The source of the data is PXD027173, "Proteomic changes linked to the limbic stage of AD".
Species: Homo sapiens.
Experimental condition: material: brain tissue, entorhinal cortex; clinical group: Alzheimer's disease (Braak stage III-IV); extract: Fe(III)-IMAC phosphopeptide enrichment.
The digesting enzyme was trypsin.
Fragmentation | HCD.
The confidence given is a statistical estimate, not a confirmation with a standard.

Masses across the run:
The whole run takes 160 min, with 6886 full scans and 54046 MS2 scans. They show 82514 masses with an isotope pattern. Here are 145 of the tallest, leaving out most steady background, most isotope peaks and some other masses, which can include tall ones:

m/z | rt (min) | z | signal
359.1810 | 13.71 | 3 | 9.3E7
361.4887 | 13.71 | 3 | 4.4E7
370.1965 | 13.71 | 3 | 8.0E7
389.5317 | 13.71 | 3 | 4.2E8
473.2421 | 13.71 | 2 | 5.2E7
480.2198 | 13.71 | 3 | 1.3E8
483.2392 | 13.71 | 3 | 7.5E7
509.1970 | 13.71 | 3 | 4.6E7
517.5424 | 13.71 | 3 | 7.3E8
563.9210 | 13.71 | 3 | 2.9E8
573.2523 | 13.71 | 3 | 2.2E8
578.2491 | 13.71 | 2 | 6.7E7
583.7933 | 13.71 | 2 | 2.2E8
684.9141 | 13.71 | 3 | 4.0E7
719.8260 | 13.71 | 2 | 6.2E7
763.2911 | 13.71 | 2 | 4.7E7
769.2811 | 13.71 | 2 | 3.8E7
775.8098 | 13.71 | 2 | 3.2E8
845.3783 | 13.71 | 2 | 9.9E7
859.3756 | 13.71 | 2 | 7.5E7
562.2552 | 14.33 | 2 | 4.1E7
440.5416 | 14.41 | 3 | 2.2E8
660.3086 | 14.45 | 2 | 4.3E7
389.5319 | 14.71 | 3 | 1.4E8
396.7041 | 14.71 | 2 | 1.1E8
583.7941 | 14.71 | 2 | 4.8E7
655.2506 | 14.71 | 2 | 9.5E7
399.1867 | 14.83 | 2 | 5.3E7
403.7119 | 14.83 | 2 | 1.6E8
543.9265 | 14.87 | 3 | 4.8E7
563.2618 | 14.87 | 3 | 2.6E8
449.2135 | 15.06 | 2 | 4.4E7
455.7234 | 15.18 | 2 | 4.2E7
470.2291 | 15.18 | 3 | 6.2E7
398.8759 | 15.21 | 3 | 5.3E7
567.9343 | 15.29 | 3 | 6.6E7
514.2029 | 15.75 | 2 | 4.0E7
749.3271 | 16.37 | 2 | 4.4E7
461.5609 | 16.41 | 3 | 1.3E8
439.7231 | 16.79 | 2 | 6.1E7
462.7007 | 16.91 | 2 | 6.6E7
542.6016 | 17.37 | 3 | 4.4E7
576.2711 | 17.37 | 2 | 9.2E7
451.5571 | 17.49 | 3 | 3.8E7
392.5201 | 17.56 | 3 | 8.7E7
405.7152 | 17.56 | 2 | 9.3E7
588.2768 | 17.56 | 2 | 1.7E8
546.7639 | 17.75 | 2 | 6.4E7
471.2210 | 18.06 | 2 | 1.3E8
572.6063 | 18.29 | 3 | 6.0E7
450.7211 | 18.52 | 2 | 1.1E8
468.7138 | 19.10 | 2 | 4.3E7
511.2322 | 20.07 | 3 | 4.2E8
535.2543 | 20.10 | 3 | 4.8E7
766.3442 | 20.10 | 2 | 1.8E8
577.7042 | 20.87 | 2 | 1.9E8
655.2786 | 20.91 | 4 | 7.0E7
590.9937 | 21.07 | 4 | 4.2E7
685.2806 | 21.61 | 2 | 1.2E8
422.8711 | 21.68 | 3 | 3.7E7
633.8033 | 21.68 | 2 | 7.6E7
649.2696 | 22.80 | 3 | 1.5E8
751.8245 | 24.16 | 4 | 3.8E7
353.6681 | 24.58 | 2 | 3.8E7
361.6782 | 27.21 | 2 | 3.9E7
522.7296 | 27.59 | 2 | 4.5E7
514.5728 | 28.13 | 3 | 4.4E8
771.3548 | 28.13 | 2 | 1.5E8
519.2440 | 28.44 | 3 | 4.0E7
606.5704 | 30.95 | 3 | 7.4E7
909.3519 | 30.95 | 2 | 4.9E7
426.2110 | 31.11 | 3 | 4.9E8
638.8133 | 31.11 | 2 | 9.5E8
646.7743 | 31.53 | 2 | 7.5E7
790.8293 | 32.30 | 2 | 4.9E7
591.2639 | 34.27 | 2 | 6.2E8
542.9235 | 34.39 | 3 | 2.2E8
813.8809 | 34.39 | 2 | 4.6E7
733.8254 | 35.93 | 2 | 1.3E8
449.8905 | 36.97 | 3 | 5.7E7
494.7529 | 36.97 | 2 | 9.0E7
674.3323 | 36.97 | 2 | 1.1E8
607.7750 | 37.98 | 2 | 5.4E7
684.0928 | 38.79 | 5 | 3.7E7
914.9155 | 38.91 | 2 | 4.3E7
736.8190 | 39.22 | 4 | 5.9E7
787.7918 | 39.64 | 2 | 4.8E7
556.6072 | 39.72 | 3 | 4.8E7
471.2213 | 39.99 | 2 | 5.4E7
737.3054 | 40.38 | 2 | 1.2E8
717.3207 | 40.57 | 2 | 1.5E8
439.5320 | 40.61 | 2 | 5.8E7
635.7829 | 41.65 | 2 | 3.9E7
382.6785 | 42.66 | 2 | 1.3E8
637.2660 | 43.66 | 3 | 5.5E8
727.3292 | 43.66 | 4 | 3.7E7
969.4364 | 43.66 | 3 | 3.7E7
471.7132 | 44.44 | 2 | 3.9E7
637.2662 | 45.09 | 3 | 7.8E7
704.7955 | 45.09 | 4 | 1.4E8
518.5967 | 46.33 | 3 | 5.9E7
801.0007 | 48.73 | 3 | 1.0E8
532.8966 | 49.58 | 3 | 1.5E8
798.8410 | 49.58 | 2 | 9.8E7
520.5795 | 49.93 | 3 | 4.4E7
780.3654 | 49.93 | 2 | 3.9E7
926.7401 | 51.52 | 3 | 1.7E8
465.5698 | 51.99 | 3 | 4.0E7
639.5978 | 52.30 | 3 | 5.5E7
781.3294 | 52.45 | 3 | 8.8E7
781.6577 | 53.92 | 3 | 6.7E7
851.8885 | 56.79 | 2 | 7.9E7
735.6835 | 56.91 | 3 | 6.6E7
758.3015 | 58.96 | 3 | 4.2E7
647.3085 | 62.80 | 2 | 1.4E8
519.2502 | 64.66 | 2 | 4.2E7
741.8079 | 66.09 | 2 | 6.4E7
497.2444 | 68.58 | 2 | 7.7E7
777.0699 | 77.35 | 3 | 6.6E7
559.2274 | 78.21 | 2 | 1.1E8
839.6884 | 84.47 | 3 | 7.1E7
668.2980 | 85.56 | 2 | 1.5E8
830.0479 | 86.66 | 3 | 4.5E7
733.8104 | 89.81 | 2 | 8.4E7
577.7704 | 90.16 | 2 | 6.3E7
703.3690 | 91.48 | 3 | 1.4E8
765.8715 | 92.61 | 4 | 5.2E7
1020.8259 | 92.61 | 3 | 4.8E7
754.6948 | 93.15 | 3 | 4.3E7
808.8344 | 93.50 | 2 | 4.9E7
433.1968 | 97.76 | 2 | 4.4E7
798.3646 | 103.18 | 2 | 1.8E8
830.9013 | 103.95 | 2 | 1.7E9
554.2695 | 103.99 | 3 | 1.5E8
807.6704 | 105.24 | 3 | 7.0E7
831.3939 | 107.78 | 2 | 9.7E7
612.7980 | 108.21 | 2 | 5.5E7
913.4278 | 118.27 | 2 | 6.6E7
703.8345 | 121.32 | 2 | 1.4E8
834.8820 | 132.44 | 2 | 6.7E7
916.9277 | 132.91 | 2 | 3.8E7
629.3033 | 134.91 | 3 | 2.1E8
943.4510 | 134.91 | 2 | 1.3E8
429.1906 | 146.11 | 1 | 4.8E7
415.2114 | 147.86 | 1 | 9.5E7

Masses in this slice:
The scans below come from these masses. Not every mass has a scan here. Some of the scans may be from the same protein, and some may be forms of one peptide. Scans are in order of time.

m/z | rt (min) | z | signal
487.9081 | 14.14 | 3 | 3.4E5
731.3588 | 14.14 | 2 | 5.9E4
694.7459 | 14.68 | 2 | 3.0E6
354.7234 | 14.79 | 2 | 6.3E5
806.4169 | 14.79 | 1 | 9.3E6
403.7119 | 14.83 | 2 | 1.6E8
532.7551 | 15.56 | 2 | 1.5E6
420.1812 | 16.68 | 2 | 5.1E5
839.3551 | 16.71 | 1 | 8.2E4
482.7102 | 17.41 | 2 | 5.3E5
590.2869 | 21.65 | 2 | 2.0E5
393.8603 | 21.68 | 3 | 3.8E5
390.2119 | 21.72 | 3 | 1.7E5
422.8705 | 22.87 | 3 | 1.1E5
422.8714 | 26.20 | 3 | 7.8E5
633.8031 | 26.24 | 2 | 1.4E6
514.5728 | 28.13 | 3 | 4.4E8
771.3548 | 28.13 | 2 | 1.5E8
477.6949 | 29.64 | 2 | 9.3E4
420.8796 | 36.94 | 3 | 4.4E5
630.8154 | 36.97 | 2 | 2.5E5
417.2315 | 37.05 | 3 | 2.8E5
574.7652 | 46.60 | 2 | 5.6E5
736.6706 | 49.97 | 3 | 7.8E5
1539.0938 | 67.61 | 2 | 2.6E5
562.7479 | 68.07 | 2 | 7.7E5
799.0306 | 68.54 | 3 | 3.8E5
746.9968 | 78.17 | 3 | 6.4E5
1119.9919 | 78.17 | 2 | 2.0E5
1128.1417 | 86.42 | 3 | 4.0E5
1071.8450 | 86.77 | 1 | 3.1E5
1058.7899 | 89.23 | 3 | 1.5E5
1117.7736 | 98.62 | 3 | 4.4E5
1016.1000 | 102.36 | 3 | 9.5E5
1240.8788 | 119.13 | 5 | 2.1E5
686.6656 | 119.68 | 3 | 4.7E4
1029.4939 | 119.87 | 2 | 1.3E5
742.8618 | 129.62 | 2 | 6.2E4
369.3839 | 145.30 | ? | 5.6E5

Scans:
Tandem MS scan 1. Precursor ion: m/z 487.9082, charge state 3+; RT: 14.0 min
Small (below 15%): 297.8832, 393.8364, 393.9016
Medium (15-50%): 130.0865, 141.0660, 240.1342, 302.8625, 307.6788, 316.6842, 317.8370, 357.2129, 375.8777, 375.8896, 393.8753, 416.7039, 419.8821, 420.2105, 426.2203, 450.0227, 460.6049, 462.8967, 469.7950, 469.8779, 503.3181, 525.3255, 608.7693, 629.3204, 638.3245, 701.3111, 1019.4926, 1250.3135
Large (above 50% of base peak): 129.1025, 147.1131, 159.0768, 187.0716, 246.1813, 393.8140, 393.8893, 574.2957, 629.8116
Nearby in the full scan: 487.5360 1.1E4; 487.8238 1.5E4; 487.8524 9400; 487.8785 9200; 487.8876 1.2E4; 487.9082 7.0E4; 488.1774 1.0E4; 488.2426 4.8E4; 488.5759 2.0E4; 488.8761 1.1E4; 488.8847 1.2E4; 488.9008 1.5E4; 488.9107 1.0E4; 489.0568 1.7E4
Labelled peaks: a2 159.0768, y2 246.1813, y1-18 129.1025, b2 187.0716, y10-17^2+ 629.8116, y1 147.1131, y9^2+ 574.2957, y10^2+ 638.3245, y10-18^2+ 629.3204, y5-18^2+ 307.6788, b10^2+ 608.7693, y5^2+ 316.6842, y1-17 130.0865, y4 503.3181, b6 701.3111, y3-18 357.2129, y8 1019.4926
Candidate peptides:
1. GEQKEEEEKEVK [confident]
From: Neurofilament medium polypeptide (NEFM, P07197)

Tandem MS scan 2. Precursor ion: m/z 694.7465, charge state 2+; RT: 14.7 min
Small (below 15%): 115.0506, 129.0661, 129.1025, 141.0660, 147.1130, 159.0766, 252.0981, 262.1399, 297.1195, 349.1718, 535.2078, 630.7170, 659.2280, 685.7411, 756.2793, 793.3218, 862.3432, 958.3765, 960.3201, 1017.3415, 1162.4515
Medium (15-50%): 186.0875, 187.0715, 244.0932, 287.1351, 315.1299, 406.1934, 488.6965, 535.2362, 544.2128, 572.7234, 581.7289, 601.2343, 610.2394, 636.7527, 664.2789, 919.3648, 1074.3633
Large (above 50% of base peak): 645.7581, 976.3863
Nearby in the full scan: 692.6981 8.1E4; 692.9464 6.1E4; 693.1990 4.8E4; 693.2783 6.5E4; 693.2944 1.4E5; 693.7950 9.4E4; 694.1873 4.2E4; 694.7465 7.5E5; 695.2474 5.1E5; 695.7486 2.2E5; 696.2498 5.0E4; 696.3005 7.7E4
Labelled peaks: y10-98 976.3863, p-98^2+ 645.7581, y10 1074.3633, internal GE 187.0715, y9-98 919.3648, y4 406.1934, internal GGE 244.0932, b4 315.1299, y13-98^2+ 610.2394, b3 186.0875, y12-98^2+ 581.7289, a4 287.1351, y5 535.2362, y10-98^2+ 488.6965, y6 664.2789, p-18^2+ 685.7411, b2 129.0661, y8-98 862.3432, y12^2+ 630.7170, y1 147.1130, y2 262.1399, y7 793.3218, y13^2+ 659.2280, internal GE-28 159.0766, y1-18 129.1025, y3 349.1718, b4-18 297.1195, y8 960.3201, y9 1017.3415, b9-98 756.2793, internal GG 115.0506, y12-98 1162.4515
Candidate peptides:
1. AGGEGGS(ph)EEEGSDK [confident]
From: Neurofilament medium polypeptide (NEFM, P07197)

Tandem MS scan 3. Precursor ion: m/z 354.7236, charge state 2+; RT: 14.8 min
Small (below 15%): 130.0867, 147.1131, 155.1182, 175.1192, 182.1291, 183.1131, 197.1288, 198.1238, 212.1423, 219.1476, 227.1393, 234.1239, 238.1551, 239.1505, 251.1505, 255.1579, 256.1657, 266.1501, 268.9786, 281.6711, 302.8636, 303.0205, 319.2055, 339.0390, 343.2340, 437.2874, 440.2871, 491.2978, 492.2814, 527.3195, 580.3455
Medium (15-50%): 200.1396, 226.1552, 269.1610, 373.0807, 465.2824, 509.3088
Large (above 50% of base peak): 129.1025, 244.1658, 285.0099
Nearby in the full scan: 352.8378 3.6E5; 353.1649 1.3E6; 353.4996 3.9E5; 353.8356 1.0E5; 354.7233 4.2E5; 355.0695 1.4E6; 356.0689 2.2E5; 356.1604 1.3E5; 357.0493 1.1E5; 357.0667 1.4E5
Labelled peaks: y2 244.1658, y1-18 129.1025, b5 465.2824, b2 200.1396, b3 269.1610, y5 509.3088, y2-18 226.1552, y4 440.2871, internal S(-h2o)PV 266.1501, b2-18 182.1291, a5 437.2874, y1 147.1131, internal KS(-h2o) 198.1238, y5-18 491.2978, b2-17 183.1131, b3-18 251.1505, y6^2+ 319.2055, y3 343.2340, y1-17 130.0867, b6^2+ 281.6711, y5-17 492.2814, y5^2+ 255.1579, internal PV 197.1288, y2-17 227.1393
Candidate peptides:
1. AKS(-h2o)PVPK [probable]
From: Neurofilament medium polypeptide (NEFM, P07197)

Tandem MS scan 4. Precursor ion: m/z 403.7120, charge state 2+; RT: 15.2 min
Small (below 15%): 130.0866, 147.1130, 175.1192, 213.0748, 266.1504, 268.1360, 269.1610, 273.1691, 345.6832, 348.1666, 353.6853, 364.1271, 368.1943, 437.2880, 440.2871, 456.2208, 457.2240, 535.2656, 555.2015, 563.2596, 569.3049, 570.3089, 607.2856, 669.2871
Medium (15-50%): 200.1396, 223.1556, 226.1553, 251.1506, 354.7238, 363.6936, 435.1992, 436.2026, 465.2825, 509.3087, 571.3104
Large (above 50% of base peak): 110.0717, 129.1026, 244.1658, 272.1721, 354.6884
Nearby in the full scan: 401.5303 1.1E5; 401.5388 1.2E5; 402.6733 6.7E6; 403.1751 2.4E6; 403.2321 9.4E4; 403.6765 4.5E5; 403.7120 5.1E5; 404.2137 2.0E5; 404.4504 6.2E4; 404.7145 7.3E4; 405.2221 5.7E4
Against scan 3, the neutral mass is about 97.98 Da heavier. The peaks in common include that scan's b2, y1, y2 and y4. Moved by the same mass, divided by the ion's charge: that scan's b5 to 563.2596, y5 to 607.2856, y6^2+ to 368.1943.
Labelled peaks: y2 244.1658, y1-18 129.1026, p-98^2+ 354.7238, b2 200.1396, b5-98 465.2825, y5-98 509.3087, y2-18 226.1553, y4 440.2871, y1 147.1130, b5 563.2596, b3-98 269.1610, y5 607.2856, internal S(ph)PV 364.1271, y6^2+ 368.1943, y1-17 130.0866, a5 535.2656
Candidate peptides:
1. AKS(ph)PVPK [confident]
From: Neurofilament medium polypeptide (NEFM, P07197)

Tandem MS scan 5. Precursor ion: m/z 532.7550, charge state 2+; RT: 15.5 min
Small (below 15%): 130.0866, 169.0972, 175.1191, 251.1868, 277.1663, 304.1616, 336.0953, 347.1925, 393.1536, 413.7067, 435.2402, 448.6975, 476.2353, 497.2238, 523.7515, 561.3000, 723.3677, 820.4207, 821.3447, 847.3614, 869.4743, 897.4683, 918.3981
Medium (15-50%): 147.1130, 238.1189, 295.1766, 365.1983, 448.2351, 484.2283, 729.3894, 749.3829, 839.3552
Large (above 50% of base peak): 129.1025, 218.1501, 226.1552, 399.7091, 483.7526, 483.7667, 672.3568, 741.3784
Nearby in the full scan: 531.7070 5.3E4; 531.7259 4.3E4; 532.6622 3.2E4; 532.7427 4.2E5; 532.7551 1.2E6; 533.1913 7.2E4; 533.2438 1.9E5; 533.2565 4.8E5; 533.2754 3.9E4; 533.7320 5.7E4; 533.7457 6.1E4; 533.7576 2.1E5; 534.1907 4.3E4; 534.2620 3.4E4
Labelled peaks: y1-18 129.1025, p-98^2+ 483.7667, b2 226.1552, y6 672.3568, y7-98 741.3784, y2 218.1501, y8^2+ 484.2283, b3-98 295.1766, y1 147.1130, y7 839.3552, b7-98 749.3829, y4 476.2353, y3 347.1925, y1-17 130.0866, y8-98^2+ 435.2402, p-18^2+ 523.7515, b7 847.3614, b8-98 820.4207, b8 918.3981, b3 393.1536, y8-98 869.4743, y7-18 821.3447
Candidate peptides:
1. PKS(ph)PVEEAK [confident]
From: Neurofilament medium polypeptide (NEFM, P07197)

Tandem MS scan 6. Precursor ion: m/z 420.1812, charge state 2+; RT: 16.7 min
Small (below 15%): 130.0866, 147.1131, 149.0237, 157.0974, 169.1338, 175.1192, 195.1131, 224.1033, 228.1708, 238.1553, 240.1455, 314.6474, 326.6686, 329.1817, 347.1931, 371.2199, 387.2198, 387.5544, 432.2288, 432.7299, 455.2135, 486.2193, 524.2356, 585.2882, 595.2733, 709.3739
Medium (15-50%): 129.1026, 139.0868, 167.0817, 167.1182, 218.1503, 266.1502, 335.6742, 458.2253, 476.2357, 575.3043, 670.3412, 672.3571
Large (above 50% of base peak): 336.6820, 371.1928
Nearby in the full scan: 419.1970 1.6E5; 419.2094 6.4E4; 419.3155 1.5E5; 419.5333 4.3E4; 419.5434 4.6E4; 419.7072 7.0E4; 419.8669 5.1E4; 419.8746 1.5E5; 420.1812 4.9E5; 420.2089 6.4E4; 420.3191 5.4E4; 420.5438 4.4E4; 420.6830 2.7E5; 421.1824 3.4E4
Compared with scan 5, the neutral mass is about 225.15 Da lighter. Shared peaks include scan 5's y1, y2, y3, y4 and y6.
Labelled peaks: p-98^2+ 371.1928, y6^2+ 336.6820, y1-18 129.1026, y4 476.2357, y5 575.3043, b3-98 266.1502, y6 672.3571, y2 218.1503, y4-18 458.2253, b2-98 167.0817, y1 147.1131, b5-98 524.2356, y1-17 130.0866, y3 347.1931, b6-98 595.2733, internal PVEE 455.2135, y3-18 329.1817
Candidate peptides:
1. S(ph)PVEEAK [confident]
From: Neurofilament medium polypeptide (NEFM, P07197)

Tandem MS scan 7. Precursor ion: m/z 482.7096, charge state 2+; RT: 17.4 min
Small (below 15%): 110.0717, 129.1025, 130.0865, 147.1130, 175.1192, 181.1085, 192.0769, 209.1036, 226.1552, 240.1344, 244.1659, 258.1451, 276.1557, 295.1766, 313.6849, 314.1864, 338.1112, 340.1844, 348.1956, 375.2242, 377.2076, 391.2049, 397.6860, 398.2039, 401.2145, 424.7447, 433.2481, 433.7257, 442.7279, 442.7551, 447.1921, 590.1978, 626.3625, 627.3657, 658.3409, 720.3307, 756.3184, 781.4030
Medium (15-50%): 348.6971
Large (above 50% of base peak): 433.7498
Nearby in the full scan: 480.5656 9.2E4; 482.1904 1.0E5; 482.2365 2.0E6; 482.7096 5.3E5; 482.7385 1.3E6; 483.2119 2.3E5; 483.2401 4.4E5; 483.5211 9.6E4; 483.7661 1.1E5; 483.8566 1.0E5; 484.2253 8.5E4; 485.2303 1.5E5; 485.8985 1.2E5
Labelled peaks: y7^2+ 447.1921, b2 209.1036, y6-98 658.3409, y1-18 129.1025, p-98^2+ 433.7257, y1 147.1130, y1-17 130.0865, b5 590.1978, y6 756.3184, y2 276.1557, y3 375.2242, a2 181.1085, imm. H 110.0717, y7-98^2+ 398.2039, b7-98 720.3307, y2-18 258.1451
Candidate peptides:
1. AHS(ph)VDVEK [confident]
From: Centriole, cilia and spindle-associated protein (CCSAP, Q6IQ19)

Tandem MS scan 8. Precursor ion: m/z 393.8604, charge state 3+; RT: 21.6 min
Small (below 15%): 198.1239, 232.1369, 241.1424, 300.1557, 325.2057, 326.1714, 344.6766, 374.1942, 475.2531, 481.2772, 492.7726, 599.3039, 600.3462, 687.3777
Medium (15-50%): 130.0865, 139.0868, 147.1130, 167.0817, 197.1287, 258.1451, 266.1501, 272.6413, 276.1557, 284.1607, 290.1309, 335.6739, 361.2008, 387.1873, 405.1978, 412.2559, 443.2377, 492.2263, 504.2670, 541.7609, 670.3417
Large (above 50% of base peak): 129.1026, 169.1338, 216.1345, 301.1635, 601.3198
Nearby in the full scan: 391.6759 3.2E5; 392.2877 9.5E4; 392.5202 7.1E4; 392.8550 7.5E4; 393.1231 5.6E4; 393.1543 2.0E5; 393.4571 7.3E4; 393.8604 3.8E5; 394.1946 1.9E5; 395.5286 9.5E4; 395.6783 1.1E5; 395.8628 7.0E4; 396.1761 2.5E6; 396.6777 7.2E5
Labelled peaks: a2 169.1338, y1-18 129.1026, internal SK 216.1345, y5^2+ 301.1635, y5 601.3198, y8^2+ 492.2263, y2 276.1557, y1 147.1130, b4 412.2559, b2 197.1287, y3-18 387.1873, y6-98^2+ 335.6739, y2-18 258.1451, y6-98 670.3417, y4 504.2670, p-98^3+ 361.2008, y8-98^2+ 443.2377, b3 284.1607, y3 405.1978, y1-17 130.0865, y9^2+ 541.7609, b3-18 266.1501, b5^2+ 290.1309, b5-98^2+ 241.1424, y9-98^2+ 492.7726, internal PVE 326.1714, internal SK-18 198.1239, b5-98 481.2772
Candidate peptides:
1. PVSKS(ph)PVEEK [confident]
From: Neurofilament medium polypeptide (NEFM, P07197)

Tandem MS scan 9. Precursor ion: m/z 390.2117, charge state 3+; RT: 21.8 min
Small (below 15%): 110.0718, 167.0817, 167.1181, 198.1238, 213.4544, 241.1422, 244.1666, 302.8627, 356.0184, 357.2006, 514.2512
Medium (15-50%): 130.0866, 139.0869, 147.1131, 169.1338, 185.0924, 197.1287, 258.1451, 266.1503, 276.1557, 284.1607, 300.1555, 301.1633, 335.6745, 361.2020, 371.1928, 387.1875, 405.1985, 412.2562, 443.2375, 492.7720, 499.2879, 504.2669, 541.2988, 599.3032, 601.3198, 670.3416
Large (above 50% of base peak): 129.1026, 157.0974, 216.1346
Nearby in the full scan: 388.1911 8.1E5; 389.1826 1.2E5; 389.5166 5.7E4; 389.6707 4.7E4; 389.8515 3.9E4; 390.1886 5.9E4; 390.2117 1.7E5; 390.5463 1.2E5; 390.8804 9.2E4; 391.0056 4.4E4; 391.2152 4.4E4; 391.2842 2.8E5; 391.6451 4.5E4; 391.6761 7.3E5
Relative to scan 8, the neutral mass is about 10.95 Da lighter. The peaks in common include scan 8's y1, y2, y3, y4, y5 and y5^2+.
Labelled peaks: y1-18 129.1026, internal SK 216.1346, a2 157.0974, y6^2+ 335.6745, y5 601.3198, y5^2+ 301.1633, b2 185.0924, b3 284.1607, y6 670.3416, internal PVSK 412.2562, b3-18 266.1503, y3-18 387.1875, y1 147.1131, b5 499.2879, y10^3+ 361.2020, y1-17 130.0866, y9^2+ 492.7720, internal PV-28 169.1338, y2-18 258.1451, y8^2+ 443.2375, y2 276.1557, y4 504.2669, internal PV 197.1287, b4 371.1928, y3 405.1985, y10^2+ 541.2988, b2-18 167.0817, b5-18^2+ 241.1422, internal KS(-h2o) 198.1238
Candidate peptides:
1. SPVSKS(-h2o)PVEEK [probable]
From: Neurofilament medium polypeptide (NEFM, P07197)

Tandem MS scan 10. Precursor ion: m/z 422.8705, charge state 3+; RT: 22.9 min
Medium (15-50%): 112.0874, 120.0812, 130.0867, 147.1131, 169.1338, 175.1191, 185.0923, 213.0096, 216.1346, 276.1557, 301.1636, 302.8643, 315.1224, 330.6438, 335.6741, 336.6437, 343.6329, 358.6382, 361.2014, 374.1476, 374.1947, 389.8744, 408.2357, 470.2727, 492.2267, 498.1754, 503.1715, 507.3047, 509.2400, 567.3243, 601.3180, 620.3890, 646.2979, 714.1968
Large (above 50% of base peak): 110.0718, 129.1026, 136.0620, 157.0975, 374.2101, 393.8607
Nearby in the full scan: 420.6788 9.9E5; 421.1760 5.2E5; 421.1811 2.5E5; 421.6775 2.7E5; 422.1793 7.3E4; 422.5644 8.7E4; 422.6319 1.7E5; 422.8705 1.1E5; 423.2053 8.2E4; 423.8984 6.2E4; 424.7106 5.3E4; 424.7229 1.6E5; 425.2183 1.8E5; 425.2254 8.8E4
Against scan 8, this peptide measures about 87.03 Da heavier. Shared peaks include scan 8's y1, y2, y5, y5^2+ and y8^2+.
Labelled peaks: y10^3+ 393.8607, y1-18 129.1026, a2 157.0975, y8^2+ 492.2267, y1 147.1131, y5 601.3180, b2 185.0923, y1-17 130.0867, y2 276.1557, y6-98^2+ 335.6741, y5^2+ 301.1636
Candidate peptides:
1. SPVSKS(ph)PVEEK [probable]
From: Neurofilament medium polypeptide (NEFM, P07197)

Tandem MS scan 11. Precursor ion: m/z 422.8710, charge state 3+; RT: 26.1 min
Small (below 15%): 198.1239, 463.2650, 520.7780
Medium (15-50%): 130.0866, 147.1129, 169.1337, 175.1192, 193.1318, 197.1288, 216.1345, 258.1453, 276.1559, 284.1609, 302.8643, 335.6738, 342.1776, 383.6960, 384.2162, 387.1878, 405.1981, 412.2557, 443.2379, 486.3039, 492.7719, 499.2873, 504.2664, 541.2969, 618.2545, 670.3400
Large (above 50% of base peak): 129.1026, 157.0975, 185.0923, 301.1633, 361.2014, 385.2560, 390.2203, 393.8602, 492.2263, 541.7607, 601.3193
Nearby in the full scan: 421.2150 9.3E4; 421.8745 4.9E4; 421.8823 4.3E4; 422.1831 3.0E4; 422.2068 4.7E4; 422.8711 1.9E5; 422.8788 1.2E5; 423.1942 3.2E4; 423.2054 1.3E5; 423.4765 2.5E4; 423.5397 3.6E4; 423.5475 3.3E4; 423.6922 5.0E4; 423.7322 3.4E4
Same precursor as scan 10, but 3 min later. Recurring here: scan 10's b2, y1, y2, y5, y5^2+, y8^2+ and y10^3+.
Labelled peaks: y1-18 129.1026, y10^3+ 393.8602, a2 157.0975, y8^2+ 492.2263, y5^2+ 301.1633, b2 185.0923, y9^2+ 541.7607, y5 601.3193, y9-98^2+ 492.7719, internal SK 216.1345, y6-98^2+ 335.6738, internal PV-28 169.1337, y6-98 670.3400, y1 147.1129, y2 276.1559, y8-98^2+ 443.2379, y3-18 387.1878, b3 284.1609, y2-18 258.1453, y3 405.1981, internal PVSK 412.2557, internal PV 197.1288, b5 499.2873, y4 504.2664, y1-17 130.0866, y10-98^2+ 541.2969, internal SK-18 198.1239
Candidate peptides:
1. SPVSKS(ph)PVEEK [confident]
From: Neurofilament medium polypeptide (NEFM, P07197)

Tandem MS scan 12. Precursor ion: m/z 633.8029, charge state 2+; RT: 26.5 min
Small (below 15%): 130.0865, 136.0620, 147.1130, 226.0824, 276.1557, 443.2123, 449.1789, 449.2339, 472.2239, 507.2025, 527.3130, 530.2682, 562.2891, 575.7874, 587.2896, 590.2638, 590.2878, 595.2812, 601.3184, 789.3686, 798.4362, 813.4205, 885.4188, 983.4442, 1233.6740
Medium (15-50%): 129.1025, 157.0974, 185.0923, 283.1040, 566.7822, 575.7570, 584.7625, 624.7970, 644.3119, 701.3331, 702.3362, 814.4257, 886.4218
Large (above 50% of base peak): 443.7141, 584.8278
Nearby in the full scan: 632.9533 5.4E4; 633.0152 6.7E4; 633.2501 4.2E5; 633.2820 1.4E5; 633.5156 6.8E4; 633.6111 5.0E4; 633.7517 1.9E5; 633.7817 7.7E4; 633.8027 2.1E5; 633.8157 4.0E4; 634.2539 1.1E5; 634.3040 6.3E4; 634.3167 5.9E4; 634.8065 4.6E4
The same neutral mass as scan 11, in a different charge state and at about the same time. The peaks in common include scan 11's b2, y1, y2 and y5.
Labelled peaks: y1-18 129.1025, b2 185.0923, a2 157.0974, p-18^2+ 624.7970, y5 601.3184, y1 147.1130, y2 276.1557, y8 983.4442, y1-17 130.0865, y7-98 798.4362, y10^2+ 590.2878
Candidate peptides:
1. SPVSKS(ph)PVEEK [probable]
From: Neurofilament medium polypeptide (NEFM, P07197)

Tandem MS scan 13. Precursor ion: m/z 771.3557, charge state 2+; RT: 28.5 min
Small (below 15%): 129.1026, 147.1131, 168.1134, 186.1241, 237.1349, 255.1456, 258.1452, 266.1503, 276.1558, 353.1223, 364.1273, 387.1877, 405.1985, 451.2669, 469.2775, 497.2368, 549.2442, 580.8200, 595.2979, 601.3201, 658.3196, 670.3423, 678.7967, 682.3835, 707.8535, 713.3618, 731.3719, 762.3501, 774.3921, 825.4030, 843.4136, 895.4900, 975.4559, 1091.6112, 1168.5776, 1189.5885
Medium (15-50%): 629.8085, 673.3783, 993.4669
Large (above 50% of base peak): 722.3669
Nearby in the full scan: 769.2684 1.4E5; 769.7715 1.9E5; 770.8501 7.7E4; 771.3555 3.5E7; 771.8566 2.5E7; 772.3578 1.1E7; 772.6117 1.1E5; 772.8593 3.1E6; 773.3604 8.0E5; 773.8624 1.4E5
Labelled peaks: p-98^2+ 722.3669, y8 993.4669, y11-98^2+ 629.8085, b5-98 451.2669, b2 186.1241, y5 601.3201, b3-98 255.1456, y8-98 895.4900, y10 1189.5885, b5 549.2442, y1-18 129.1026, y2 276.1558, y10-98 1091.6112, y11^2+ 678.7967, y8-18 975.4559, y10^2+ 595.2979, b3 353.1223, b2-18 168.1134, y3 405.1985, p-18^2+ 762.3501, y2-18 258.1452, y3-18 387.1877, y6-98 670.3423, y8^2+ 497.2368, y1 147.1131, b7 774.3921, internal S(ph)PV 364.1273, b8-98 843.4136, b11-98 1168.5776
Candidate peptides:
1. GKS(ph)PVPKS(ph)PVEEK [confident]
From: Neurofilament medium polypeptide (NEFM, P07197)

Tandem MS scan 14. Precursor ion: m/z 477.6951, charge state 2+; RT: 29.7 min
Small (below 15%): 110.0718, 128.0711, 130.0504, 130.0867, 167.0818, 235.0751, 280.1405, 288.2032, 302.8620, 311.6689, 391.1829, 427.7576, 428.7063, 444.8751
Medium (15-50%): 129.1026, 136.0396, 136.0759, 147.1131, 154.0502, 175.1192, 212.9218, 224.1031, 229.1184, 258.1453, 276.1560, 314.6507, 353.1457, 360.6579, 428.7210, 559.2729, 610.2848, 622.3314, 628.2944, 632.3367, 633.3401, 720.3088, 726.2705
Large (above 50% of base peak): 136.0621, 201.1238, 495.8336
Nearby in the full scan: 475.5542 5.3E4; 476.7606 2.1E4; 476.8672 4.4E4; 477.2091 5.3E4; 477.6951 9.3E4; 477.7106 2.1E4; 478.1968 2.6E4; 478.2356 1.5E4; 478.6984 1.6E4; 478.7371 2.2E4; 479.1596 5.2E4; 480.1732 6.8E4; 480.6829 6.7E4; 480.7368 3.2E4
Labelled peaks: a2 201.1238, y5 559.2729, y6-98 628.2944, y2 276.1560, y6-98^2+ 314.6507, b2 229.1184, y1 147.1131, y1-18 129.1026, y2-18 258.1453, y6 726.2705, y1-17 130.0867, p-98^2+ 428.7063, y5^2+ 280.1405, y3 391.1829
Candidate peptides:
1. DLS(ph)PADEK [confident]
From: Neurofilament medium polypeptide (NEFM, P07197)

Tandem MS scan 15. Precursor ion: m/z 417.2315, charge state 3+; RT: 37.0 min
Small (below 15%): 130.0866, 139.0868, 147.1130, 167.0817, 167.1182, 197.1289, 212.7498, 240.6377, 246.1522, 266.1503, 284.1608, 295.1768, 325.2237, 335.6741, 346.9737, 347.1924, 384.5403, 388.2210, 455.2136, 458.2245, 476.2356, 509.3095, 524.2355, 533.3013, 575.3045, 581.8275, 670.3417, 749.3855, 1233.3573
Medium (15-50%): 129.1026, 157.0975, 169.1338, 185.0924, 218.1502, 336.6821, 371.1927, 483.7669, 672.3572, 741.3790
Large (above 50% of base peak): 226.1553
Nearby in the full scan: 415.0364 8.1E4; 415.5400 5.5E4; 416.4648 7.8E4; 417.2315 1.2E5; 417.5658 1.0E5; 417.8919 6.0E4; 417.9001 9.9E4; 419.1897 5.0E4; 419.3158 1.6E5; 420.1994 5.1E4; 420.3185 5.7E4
Compared with scan 5, the neutral mass is about 185.18 Da heavier. Recurring here: scan 5's y1, y2, y3, y4 and y6.
Labelled peaks: internal PK 226.1553, y9^2+ 483.7669, y1-18 129.1026, y7^2+ 371.1927, a2 157.0975, y2 218.1502, y6 672.3572, b2 185.0924, y6^2+ 336.6821, internal PV-28 169.1338, y7 741.3790, y4 476.2356, y5 575.3045, internal PV 197.1289, y1 147.1130, b3-18 266.1503, y10^2+ 533.3013, y11^3+ 388.2210, internal PKS(-h2o) 295.1768, y1-17 130.0866, b2-18 167.0817, internal VPK 325.2237, b3 284.1608, y4-18 458.2245, b5-18^2+ 246.1522, b5 509.3095, y3 347.1924, y11^2+ 581.8275, internal PVEE 455.2136
Candidate peptides:
1. SPVPKS(-h2o)PVEEAK [probable]
From: Neurofilament medium polypeptide (NEFM, P07197)

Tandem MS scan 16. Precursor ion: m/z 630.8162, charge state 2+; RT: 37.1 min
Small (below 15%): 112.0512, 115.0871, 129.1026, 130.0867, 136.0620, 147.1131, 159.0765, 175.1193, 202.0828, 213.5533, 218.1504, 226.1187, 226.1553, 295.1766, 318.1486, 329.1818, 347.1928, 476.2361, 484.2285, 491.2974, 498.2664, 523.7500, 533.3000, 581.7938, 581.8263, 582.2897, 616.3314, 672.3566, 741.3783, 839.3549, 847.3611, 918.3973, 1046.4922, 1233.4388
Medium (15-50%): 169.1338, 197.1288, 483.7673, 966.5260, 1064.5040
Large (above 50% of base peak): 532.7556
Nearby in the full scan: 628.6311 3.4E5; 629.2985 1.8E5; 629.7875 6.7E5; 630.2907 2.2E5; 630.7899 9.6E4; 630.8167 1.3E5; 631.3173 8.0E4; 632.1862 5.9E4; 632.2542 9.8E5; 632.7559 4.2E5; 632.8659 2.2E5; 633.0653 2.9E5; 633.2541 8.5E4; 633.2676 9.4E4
Against scan 5, the neutral mass is about 196.12 Da heavier. Shared peaks include that scan's y1, y2, y3, y4, y6, y7 and y8^2+.
Labelled peaks: y9^2+ 532.7556, a2 169.1338, y9 1064.5040, y9-98^2+ 483.7673, y9-98 966.5260, b2 197.1288, y6 672.3566, p-98^2+ 581.8263, internal PK 226.1553, y1-18 129.1026, y7-98 741.3783, y2 218.1504, y1 147.1131, y10^2+ 582.2897, y7 839.3549, y8^2+ 484.2285, b5-98 491.2974, y9-18^2+ 523.7500, y4 476.2361, y3 347.1928, y3-18 329.1818, y10-98^2+ 533.3000, y9-18 1046.4922, y1-17 130.0867
Candidate peptides:
1. PVPKS(ph)PVEEAK [confident]
From: Neurofilament medium polypeptide (NEFM, P07197)

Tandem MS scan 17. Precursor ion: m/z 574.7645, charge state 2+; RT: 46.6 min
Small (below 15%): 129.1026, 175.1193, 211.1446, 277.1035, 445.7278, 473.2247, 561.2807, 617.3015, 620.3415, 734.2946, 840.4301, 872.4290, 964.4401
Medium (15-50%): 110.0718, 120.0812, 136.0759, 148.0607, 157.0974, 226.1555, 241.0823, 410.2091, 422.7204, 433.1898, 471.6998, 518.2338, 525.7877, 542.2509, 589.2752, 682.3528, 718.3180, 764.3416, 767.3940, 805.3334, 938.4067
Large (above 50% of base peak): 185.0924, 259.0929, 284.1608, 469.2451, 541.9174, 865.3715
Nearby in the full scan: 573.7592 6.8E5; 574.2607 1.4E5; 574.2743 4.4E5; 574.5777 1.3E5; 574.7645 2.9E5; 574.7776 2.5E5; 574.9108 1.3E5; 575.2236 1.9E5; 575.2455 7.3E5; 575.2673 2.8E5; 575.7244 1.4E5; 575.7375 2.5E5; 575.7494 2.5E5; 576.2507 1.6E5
Compared with scan 15, this peptide measures about 101.16 Da lighter. Recurring here: scan 15's b2 and b3. Shifted by that mass, divided by the ion's charge: that scan's y9^2+ to 433.1898 (y7^2+ here).
Labelled peaks: y7 865.3715, b2 185.0924, y2-18 259.0929, b3 284.1608, y5-98 542.2509, a2 157.0974, y7-98 767.3940, y1 148.0607, internal PVPKS(ph) 589.2752, internal PKS(ph)PVE 718.3180, internal PK 226.1555, y7^2+ 433.1898, y2 277.1035, y4 473.2247, y8 964.4401, b8 872.4290
Candidate peptides:
1. SPVPKS(ph)PVEE [confident]
From: Neurofilament medium polypeptide (NEFM, P07197)

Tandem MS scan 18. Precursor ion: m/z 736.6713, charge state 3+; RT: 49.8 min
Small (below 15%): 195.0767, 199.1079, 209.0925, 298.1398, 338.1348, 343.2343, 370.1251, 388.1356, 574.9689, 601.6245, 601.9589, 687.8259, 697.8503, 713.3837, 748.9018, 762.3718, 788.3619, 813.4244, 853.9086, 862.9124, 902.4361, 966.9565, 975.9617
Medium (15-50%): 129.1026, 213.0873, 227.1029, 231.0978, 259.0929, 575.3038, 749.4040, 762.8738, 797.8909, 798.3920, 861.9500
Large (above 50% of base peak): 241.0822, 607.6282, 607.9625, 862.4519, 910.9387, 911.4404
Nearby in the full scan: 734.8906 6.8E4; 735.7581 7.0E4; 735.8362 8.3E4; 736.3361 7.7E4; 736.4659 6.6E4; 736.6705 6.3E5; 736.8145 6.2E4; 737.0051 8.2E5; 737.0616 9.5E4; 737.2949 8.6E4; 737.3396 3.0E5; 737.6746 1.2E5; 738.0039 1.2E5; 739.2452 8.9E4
Labelled peaks: y16^3+ isotope 607.9625, y16^2+ isotope 911.4404, y16^2+ 910.9387, y16-98^2+ isotope 862.4519, b2-18 241.0822, y16^3+ 607.6282, y16-98^2+ 861.9500, b2 259.0929, y14^2+ isotope 798.3920, y14^2+ 797.8909, a2 231.0978, y6-17 749.4040, y13^2+ isotope 762.8738, y1-18 129.1026, b3-18 370.1251, b3 388.1356, y13-98^2+ 713.3837, y13^2+ 762.3718, y12^2+ 697.8503, internal PEA 298.1398, y14-98^2+ 748.9018, y3 343.2343, y15-98^2+ 813.4244
Candidate peptides:
1. EEEPEAEEEEVAAKKS(ph)PVK [probable]
From: Neurofilament medium polypeptide (NEFM, P07197)

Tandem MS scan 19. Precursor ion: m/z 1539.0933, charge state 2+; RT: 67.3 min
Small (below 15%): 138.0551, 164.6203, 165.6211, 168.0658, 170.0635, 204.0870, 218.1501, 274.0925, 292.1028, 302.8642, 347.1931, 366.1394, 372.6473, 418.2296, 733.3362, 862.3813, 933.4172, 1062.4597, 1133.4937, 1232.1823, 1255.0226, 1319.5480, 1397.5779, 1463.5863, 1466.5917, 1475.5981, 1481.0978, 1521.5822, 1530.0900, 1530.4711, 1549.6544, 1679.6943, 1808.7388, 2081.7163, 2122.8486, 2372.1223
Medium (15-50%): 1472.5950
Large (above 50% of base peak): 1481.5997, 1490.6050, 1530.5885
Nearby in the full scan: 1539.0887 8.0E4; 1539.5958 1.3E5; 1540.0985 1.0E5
Labelled peaks: p-17^2+ 1530.5885, y9 933.4172, y4 418.2296, y14-17 1475.5981, y7 733.3362, y15 1549.6544, p-18^2+ 1530.0900, y11 1133.4937, y2 218.1501, y3 347.1931, y8 862.3813, y10 1062.4597
Candidate peptides:
1. EGSS(ph)EKEEGEQEEGETEAEAEGEEAEAK [possible]
2. EGS(ph)SEKEEGEQEEGETEAEAEGEEAEAK [unlikely]
The doubt is over which residue is modified.
From: Neurofilament medium polypeptide (NEFM, P07197)

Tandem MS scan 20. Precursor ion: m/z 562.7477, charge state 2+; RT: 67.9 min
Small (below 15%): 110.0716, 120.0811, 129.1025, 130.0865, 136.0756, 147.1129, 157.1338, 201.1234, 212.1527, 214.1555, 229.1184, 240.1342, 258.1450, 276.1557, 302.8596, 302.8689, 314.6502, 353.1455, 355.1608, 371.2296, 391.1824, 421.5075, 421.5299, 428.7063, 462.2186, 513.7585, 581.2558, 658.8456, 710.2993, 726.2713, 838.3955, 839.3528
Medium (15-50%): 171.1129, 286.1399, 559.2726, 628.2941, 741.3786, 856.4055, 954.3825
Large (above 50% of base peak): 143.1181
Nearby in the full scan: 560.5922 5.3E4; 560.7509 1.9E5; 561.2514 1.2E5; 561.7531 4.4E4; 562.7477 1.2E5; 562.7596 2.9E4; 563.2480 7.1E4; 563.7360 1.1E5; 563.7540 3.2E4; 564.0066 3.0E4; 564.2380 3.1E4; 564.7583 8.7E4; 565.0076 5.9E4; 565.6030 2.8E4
Compared with scan 14, this peptide measures about 170.11 Da heavier. The peaks in common include scan 14's y1, y2, y3, y5 and y6.
Labelled peaks: a2 143.1181, y8-98 856.4055, y5 559.2726, b2 171.1129, b3 286.1399, y7-98 741.3786, y8 954.3825, y6-98 628.2941, y6 726.2713, y8-98^2+ 428.7063, internal LD-28 201.1234, y2 276.1557, y1-18 129.1025, a3 258.1450, y1 147.1129, y6-98^2+ 314.6502, internal LD 229.1184, y3 391.1824, p-98^2+ 513.7585, y7 839.3528, y4 462.2186, y1-17 130.0865
Candidate peptides:
1. GLDLS(ph)PADEK [confident]
From: Neurofilament medium polypeptide (NEFM, P07197)

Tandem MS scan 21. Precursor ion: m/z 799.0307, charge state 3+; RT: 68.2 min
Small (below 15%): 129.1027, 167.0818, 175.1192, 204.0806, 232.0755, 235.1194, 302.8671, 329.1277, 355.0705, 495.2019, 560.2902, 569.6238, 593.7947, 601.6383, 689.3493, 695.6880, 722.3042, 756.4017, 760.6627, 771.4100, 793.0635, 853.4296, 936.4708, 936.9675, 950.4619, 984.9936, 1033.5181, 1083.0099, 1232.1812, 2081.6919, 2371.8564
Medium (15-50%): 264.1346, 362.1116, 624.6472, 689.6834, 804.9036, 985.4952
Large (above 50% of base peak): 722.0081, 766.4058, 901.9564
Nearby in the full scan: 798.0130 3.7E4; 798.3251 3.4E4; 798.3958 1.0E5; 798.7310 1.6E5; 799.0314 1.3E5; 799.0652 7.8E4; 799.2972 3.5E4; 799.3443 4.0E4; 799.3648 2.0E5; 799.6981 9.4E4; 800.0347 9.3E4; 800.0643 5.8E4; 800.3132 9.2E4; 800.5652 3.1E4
Labelled peaks: y19^3+ 722.0081, y16^2+ 901.9564, internal PPS(ph) 362.1116, y14^2+ 804.9036, y18-98^2+ isotope 985.4952, y18-98^2+ 984.9936, y15^2+ 853.4296, b2 232.0755, b3 329.1277, a2 204.0806, y10^2+ 593.7947, y1 175.1192, y19-98^2+ 1033.5181, y17-98^2+ isotope 936.9675, b5-98 495.2019, y17-98^2+ 936.4708
Candidate peptides:
1. C(cam)APPS(ph)PPPPVEPATQEEAERR [probable]
From: Centriole, cilia and spindle-associated protein (CCSAP, Q6IQ19)

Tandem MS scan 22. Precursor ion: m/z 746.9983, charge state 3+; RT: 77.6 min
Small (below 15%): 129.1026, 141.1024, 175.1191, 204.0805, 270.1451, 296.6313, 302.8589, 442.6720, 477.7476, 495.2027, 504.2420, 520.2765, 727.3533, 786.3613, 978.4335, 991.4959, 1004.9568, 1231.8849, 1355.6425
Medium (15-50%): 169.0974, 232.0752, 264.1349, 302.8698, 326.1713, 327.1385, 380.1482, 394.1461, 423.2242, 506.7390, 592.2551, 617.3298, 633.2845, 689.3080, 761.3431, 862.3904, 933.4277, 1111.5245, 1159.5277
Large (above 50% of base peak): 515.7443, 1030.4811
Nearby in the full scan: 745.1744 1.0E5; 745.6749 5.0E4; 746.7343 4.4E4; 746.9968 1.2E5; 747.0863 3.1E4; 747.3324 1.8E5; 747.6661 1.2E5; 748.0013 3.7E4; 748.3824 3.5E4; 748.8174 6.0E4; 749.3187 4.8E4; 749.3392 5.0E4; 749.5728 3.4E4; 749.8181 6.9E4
Compared with scan 21, the neutral mass is about 156.10 Da lighter. Recurring here: scan 21's b2 and y1. Shifted by that mass, divided by the ion's charge: scan 21's y10^2+ to 515.7443 (y9^2+ here).
Labelled peaks: y9 1030.4811, y9^2+ 515.7443, y7 862.3904, internal AP 169.0974, y5 633.2845, b6-98 592.2551, y6 761.3431, y10 1159.5277, y8 933.4277, b11-98 1111.5245, y9-18^2+ 506.7390, b2 232.0752, internal PPPPVE 617.3298, internal PVE 326.1713, b7-98 689.3080, internal PPVE 423.2242, y1 175.1191, a2 204.0805, y4 504.2420, b5-98 495.2027, internal AP-28 141.1024, internal PAT 270.1451, b8-98 786.3613, internal PPPVE 520.2765, y12 1355.6425
Candidate peptides:
1. C(cam)APPS(ph)PPPPVEPATQEEAER [confident]
From: Centriole, cilia and spindle-associated protein (CCSAP, Q6IQ19)

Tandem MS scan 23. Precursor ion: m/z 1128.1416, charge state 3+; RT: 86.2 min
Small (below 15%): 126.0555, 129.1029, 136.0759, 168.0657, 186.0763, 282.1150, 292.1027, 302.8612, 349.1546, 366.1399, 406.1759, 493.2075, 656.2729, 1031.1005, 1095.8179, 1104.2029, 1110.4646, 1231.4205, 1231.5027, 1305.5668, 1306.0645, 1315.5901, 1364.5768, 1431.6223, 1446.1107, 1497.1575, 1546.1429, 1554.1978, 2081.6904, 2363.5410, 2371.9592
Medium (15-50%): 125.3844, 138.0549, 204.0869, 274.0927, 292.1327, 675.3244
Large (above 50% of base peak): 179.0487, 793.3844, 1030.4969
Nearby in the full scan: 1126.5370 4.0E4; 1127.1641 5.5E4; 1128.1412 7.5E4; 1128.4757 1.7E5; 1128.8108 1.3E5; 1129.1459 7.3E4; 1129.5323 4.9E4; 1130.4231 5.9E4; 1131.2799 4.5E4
Labelled peaks: y1 179.0487, b3-17^2+ 204.0869, b6-98 675.3244, y2 292.1327, y25^2+ isotope 1306.0645, y5 493.2075, y4 406.1759, y6 656.2729, y25^2+ 1305.5668, b29-98^2+ 1497.1575, b29^2+ 1546.1429, y3 349.1546, imm. Y 136.0759, b2^2+ 129.1029
Candidate peptides:
1. KKS(ph)PAT(ph)PQAKPDGVTATAADEEEDEYSGGLC(cam) [likely]
From: Gamma-soluble NSF attachment protein (NAPG, Q99747), if the peptide is right

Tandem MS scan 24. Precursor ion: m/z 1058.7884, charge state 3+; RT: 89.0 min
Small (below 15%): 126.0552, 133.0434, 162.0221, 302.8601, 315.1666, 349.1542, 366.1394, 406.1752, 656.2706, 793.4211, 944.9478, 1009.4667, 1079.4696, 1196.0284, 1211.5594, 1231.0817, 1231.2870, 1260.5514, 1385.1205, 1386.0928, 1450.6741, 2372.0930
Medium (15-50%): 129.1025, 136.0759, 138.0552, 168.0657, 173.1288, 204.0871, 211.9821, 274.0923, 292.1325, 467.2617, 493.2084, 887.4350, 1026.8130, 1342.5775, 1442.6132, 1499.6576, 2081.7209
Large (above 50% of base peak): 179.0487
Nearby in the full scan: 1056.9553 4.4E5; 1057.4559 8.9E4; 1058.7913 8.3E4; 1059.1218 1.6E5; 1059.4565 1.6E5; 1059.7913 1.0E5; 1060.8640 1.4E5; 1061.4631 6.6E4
Labelled peaks: y1 179.0487, b5-98 467.2617, y2 292.1325, imm. Y 136.0759, y5 493.2084, internal ATAA 315.1666, y4 406.1752, y3 349.1542, imm. C(cam) 133.0434, y6 656.2706
Candidate peptides:
1. KS(ph)PATPQAKPDGVTATAADEEEDEYSGGLC(cam) [unlikely]
2. KSPAT(ph)PQAKPDGVTATAADEEEDEYSGGLC(cam) [unlikely]
The doubt is over which residue is modified.
From: Gamma-soluble NSF attachment protein (NAPG, Q99747), if the peptide is right

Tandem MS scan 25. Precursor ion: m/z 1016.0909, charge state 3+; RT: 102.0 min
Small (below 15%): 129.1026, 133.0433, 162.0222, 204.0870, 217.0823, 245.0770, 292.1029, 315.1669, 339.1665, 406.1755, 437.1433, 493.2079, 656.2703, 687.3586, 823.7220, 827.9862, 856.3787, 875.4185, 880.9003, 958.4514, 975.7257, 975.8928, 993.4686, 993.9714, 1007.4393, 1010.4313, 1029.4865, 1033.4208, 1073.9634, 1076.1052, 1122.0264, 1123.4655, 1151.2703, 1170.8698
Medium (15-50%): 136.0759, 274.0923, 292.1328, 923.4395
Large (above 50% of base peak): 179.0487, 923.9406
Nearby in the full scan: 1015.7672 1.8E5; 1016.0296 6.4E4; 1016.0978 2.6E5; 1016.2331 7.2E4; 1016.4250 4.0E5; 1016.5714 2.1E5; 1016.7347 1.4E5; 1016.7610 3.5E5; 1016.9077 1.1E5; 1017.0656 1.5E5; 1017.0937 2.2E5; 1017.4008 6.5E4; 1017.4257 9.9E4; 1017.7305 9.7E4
Labelled peaks: y1 179.0487, y2 292.1328, imm. Y 136.0759, b4-98 339.1665, y5 493.2079, imm. C(cam) 133.0433, y4 406.1755, b4 437.1433, y6 656.2703, internal ATAA 315.1669, b21^2+ 1073.9634
Candidate peptides:
1. S(ph)PATPQAKPDGVTATAADEEEDEYSGGLC(cam) [likely]
2. SPAT(ph)PQAKPDGVTATAADEEEDEYSGGLC(cam) [unlikely]
The doubt is over which residue is modified.
From: Gamma-soluble NSF attachment protein (NAPG, Q99747)

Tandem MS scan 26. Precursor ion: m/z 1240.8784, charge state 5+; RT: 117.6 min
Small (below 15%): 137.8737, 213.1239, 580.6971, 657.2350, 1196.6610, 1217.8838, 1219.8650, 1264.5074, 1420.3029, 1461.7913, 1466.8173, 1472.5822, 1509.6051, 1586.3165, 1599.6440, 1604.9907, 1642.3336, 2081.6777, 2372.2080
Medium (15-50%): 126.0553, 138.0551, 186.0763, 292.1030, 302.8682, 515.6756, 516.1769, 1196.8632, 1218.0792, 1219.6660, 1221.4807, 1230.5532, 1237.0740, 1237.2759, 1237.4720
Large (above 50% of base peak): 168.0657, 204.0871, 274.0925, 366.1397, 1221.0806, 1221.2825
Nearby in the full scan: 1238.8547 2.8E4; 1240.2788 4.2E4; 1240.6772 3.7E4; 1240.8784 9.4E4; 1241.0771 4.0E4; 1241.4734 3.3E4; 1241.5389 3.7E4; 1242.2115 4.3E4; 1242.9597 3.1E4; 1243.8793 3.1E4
Labelled peaks: no assignments
Candidate peptides: unidentified

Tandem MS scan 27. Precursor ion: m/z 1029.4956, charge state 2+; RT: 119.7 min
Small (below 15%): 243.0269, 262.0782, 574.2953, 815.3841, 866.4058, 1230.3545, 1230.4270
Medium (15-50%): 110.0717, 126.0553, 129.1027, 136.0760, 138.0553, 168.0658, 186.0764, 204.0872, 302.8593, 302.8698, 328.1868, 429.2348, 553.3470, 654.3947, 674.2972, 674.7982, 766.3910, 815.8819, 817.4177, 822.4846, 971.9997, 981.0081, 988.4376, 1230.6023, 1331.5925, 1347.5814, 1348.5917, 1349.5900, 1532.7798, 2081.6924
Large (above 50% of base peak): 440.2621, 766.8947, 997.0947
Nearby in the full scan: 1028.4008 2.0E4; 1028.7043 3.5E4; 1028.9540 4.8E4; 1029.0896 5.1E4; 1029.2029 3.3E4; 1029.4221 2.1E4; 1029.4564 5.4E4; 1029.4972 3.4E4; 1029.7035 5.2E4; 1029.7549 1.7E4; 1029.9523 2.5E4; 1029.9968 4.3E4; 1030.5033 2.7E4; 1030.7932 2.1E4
Labelled peaks: y4 440.2621, y8 822.4846, b4 429.2348, y15^2+ isotope 815.8819, y5 553.3470, y15-98^2+ 766.3910, y6 654.3947, b3 328.1868, y15^2+ 815.3841
Candidate peptides:
1. VLDTPLS(ph)EGDEPATLPAPR [probable]
From: Isoform 2 of Spectrin beta chain, erythrocytic (SPTB, P11277-2)

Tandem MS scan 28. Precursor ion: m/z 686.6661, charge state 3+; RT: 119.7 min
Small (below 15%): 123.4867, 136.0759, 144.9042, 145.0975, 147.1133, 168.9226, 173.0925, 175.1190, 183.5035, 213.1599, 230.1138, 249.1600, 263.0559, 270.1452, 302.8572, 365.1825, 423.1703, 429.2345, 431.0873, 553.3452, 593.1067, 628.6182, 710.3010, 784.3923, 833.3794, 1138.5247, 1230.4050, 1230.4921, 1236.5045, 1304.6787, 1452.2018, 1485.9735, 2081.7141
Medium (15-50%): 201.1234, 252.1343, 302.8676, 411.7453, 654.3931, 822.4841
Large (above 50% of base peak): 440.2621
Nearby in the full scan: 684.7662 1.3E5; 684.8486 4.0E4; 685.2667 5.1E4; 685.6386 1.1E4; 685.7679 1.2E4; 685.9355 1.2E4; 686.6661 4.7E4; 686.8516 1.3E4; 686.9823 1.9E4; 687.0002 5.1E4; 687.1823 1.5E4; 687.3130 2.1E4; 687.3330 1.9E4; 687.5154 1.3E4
Same neutral mass as scan 27, in a different charge state and at about the same time. Shared peaks include scan 27's b4, y4, y5, y6 and y8.
Labelled peaks: y4 440.2621, y6 654.3931, y8^2+ 411.7453, y8 822.4841, internal PAT-18 252.1343, b4 429.2345, internal PAT 270.1452, y5 553.3452, b11 1236.5045, internal AT-28 145.0975, b11-98 1138.5247, internal AT 173.0925, b2 213.1599, y1 175.1190
Candidate peptides:
1. VLDTPLS(ph)EGDEPATLPAPR [probable]
2. VLDT(ph)PLSEGDEPATLPAPR [unlikely]
The doubt is over which residue is modified.
From: Isoform 2 of Spectrin beta chain, erythrocytic (SPTB, P11277-2)

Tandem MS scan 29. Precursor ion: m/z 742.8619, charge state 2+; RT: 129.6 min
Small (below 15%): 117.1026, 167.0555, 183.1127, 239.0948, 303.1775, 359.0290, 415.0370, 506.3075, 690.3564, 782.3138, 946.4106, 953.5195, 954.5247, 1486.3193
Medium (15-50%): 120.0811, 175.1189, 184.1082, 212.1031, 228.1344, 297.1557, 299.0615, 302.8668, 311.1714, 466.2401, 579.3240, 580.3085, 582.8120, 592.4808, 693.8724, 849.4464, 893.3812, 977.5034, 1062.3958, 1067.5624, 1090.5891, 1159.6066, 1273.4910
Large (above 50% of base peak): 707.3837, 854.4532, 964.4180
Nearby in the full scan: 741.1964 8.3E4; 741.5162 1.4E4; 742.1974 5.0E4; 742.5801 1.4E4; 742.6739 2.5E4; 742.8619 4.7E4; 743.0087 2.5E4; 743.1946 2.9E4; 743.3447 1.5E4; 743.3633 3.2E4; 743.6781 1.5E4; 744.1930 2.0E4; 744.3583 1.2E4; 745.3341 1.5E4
Labelled peaks: p-98^2+ 693.8724, y7 849.4464, y10-98 1159.6066, y1 175.1189, b2 228.1344, imm. F 120.0811, b3-98 297.1557, y10-98^2+ 580.3085, y8 977.5034, y9 1090.5891, y4 506.3075
Candidate peptides:
1. VQS(ph)LQDEVAFLR [confident]
From: Neurofilament medium polypeptide (NEFM, P07197)

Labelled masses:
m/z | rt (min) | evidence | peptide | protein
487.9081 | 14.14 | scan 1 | GEQKEEEEKEVK | NEFM
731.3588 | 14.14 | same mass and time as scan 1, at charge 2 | GEQKEEEEKEVK | NEFM
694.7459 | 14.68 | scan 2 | AGGEGGS(ph)EEEGSDK | NEFM
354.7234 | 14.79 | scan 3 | AKS(-h2o)PVPK | NEFM
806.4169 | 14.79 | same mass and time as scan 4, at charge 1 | AKS(ph)PVPK | NEFM
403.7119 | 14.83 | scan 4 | AKS(ph)PVPK | NEFM
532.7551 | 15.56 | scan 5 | PKS(ph)PVEEAK | NEFM
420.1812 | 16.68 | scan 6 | S(ph)PVEEAK | NEFM
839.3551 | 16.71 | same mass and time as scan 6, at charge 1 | S(ph)PVEEAK | NEFM
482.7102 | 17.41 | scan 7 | AHS(ph)VDVEK | CCSAP
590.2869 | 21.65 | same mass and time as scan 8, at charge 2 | PVSKS(ph)PVEEK | NEFM
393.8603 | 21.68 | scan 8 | PVSKS(ph)PVEEK | NEFM
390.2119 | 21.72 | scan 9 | SPVSKS(-h2o)PVEEK | NEFM
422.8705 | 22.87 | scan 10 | SPVSKS(ph)PVEEK | NEFM
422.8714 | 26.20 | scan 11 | SPVSKS(ph)PVEEK | NEFM
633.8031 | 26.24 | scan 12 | SPVSKS(ph)PVEEK | NEFM
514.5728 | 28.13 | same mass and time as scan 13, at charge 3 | GKS(ph)PVPKS(ph)PVEEK | NEFM
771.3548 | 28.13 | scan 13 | GKS(ph)PVPKS(ph)PVEEK | NEFM
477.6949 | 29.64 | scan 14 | DLS(ph)PADEK | NEFM
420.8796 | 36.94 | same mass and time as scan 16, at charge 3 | PVPKS(ph)PVEEAK | NEFM
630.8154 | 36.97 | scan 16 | PVPKS(ph)PVEEAK | NEFM
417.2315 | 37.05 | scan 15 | SPVPKS(-h2o)PVEEAK | NEFM
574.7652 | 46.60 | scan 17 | SPVPKS(ph)PVEE | NEFM
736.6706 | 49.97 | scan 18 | EEEPEAEEEEVAAKKS(ph)PVK | NEFM
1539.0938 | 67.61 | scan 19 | EGSS(ph)EKEEGEQEEGETEAEAEGEEAEAK (site uncertain) | NEFM
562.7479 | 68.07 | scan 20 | GLDLS(ph)PADEK | NEFM
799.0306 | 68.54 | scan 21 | C(cam)APPS(ph)PPPPVEPATQEEAERR | CCSAP
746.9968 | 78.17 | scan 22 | C(cam)APPS(ph)PPPPVEPATQEEAER | CCSAP
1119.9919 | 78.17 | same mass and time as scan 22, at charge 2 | C(cam)APPS(ph)PPPPVEPATQEEAER | CCSAP
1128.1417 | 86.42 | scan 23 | KKS(ph)PAT(ph)PQAKPDGVTATAADEEEDEYSGGLC(cam) (uncertain) | NAPG, if the peptide is right
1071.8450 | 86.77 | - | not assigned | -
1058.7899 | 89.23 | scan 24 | KS(ph)PATPQAKPDGVTATAADEEEDEYSGGLC(cam) (only a guess) | NAPG, if the peptide is right
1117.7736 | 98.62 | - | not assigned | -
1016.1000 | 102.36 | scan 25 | S(ph)PATPQAKPDGVTATAADEEEDEYSGGLC(cam) (site uncertain) | NAPG
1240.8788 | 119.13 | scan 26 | not assigned | -
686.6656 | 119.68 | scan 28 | VLDTPLS(ph)EGDEPATLPAPR (site uncertain) | SPTB
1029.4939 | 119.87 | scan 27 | VLDTPLS(ph)EGDEPATLPAPR | SPTB
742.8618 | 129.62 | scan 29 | VQS(ph)LQDEVAFLR | NEFM
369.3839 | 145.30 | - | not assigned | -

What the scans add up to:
- Scans 1, 2, 3, 4, 5, 6, 8, 9, 10, 11, 12, 13, 14, 15, 16, 17, 18, 19, 20 and 29: 16 peptides of Neurofilament medium polypeptide (NEFM, P07197). These scans cover residues 224-235, 496-514, 556-583, 613-624, 626-638, 667-677, 680-691, 699-710, 777-790 and 833-842 of its 916 residues.
- Scans 7, 21 and 22: 3 peptides of Centriole, cilia and spindle-associated protein (CCSAP, Q6IQ19). These scans cover residues 76-96 and 238-245 of its 270 residues.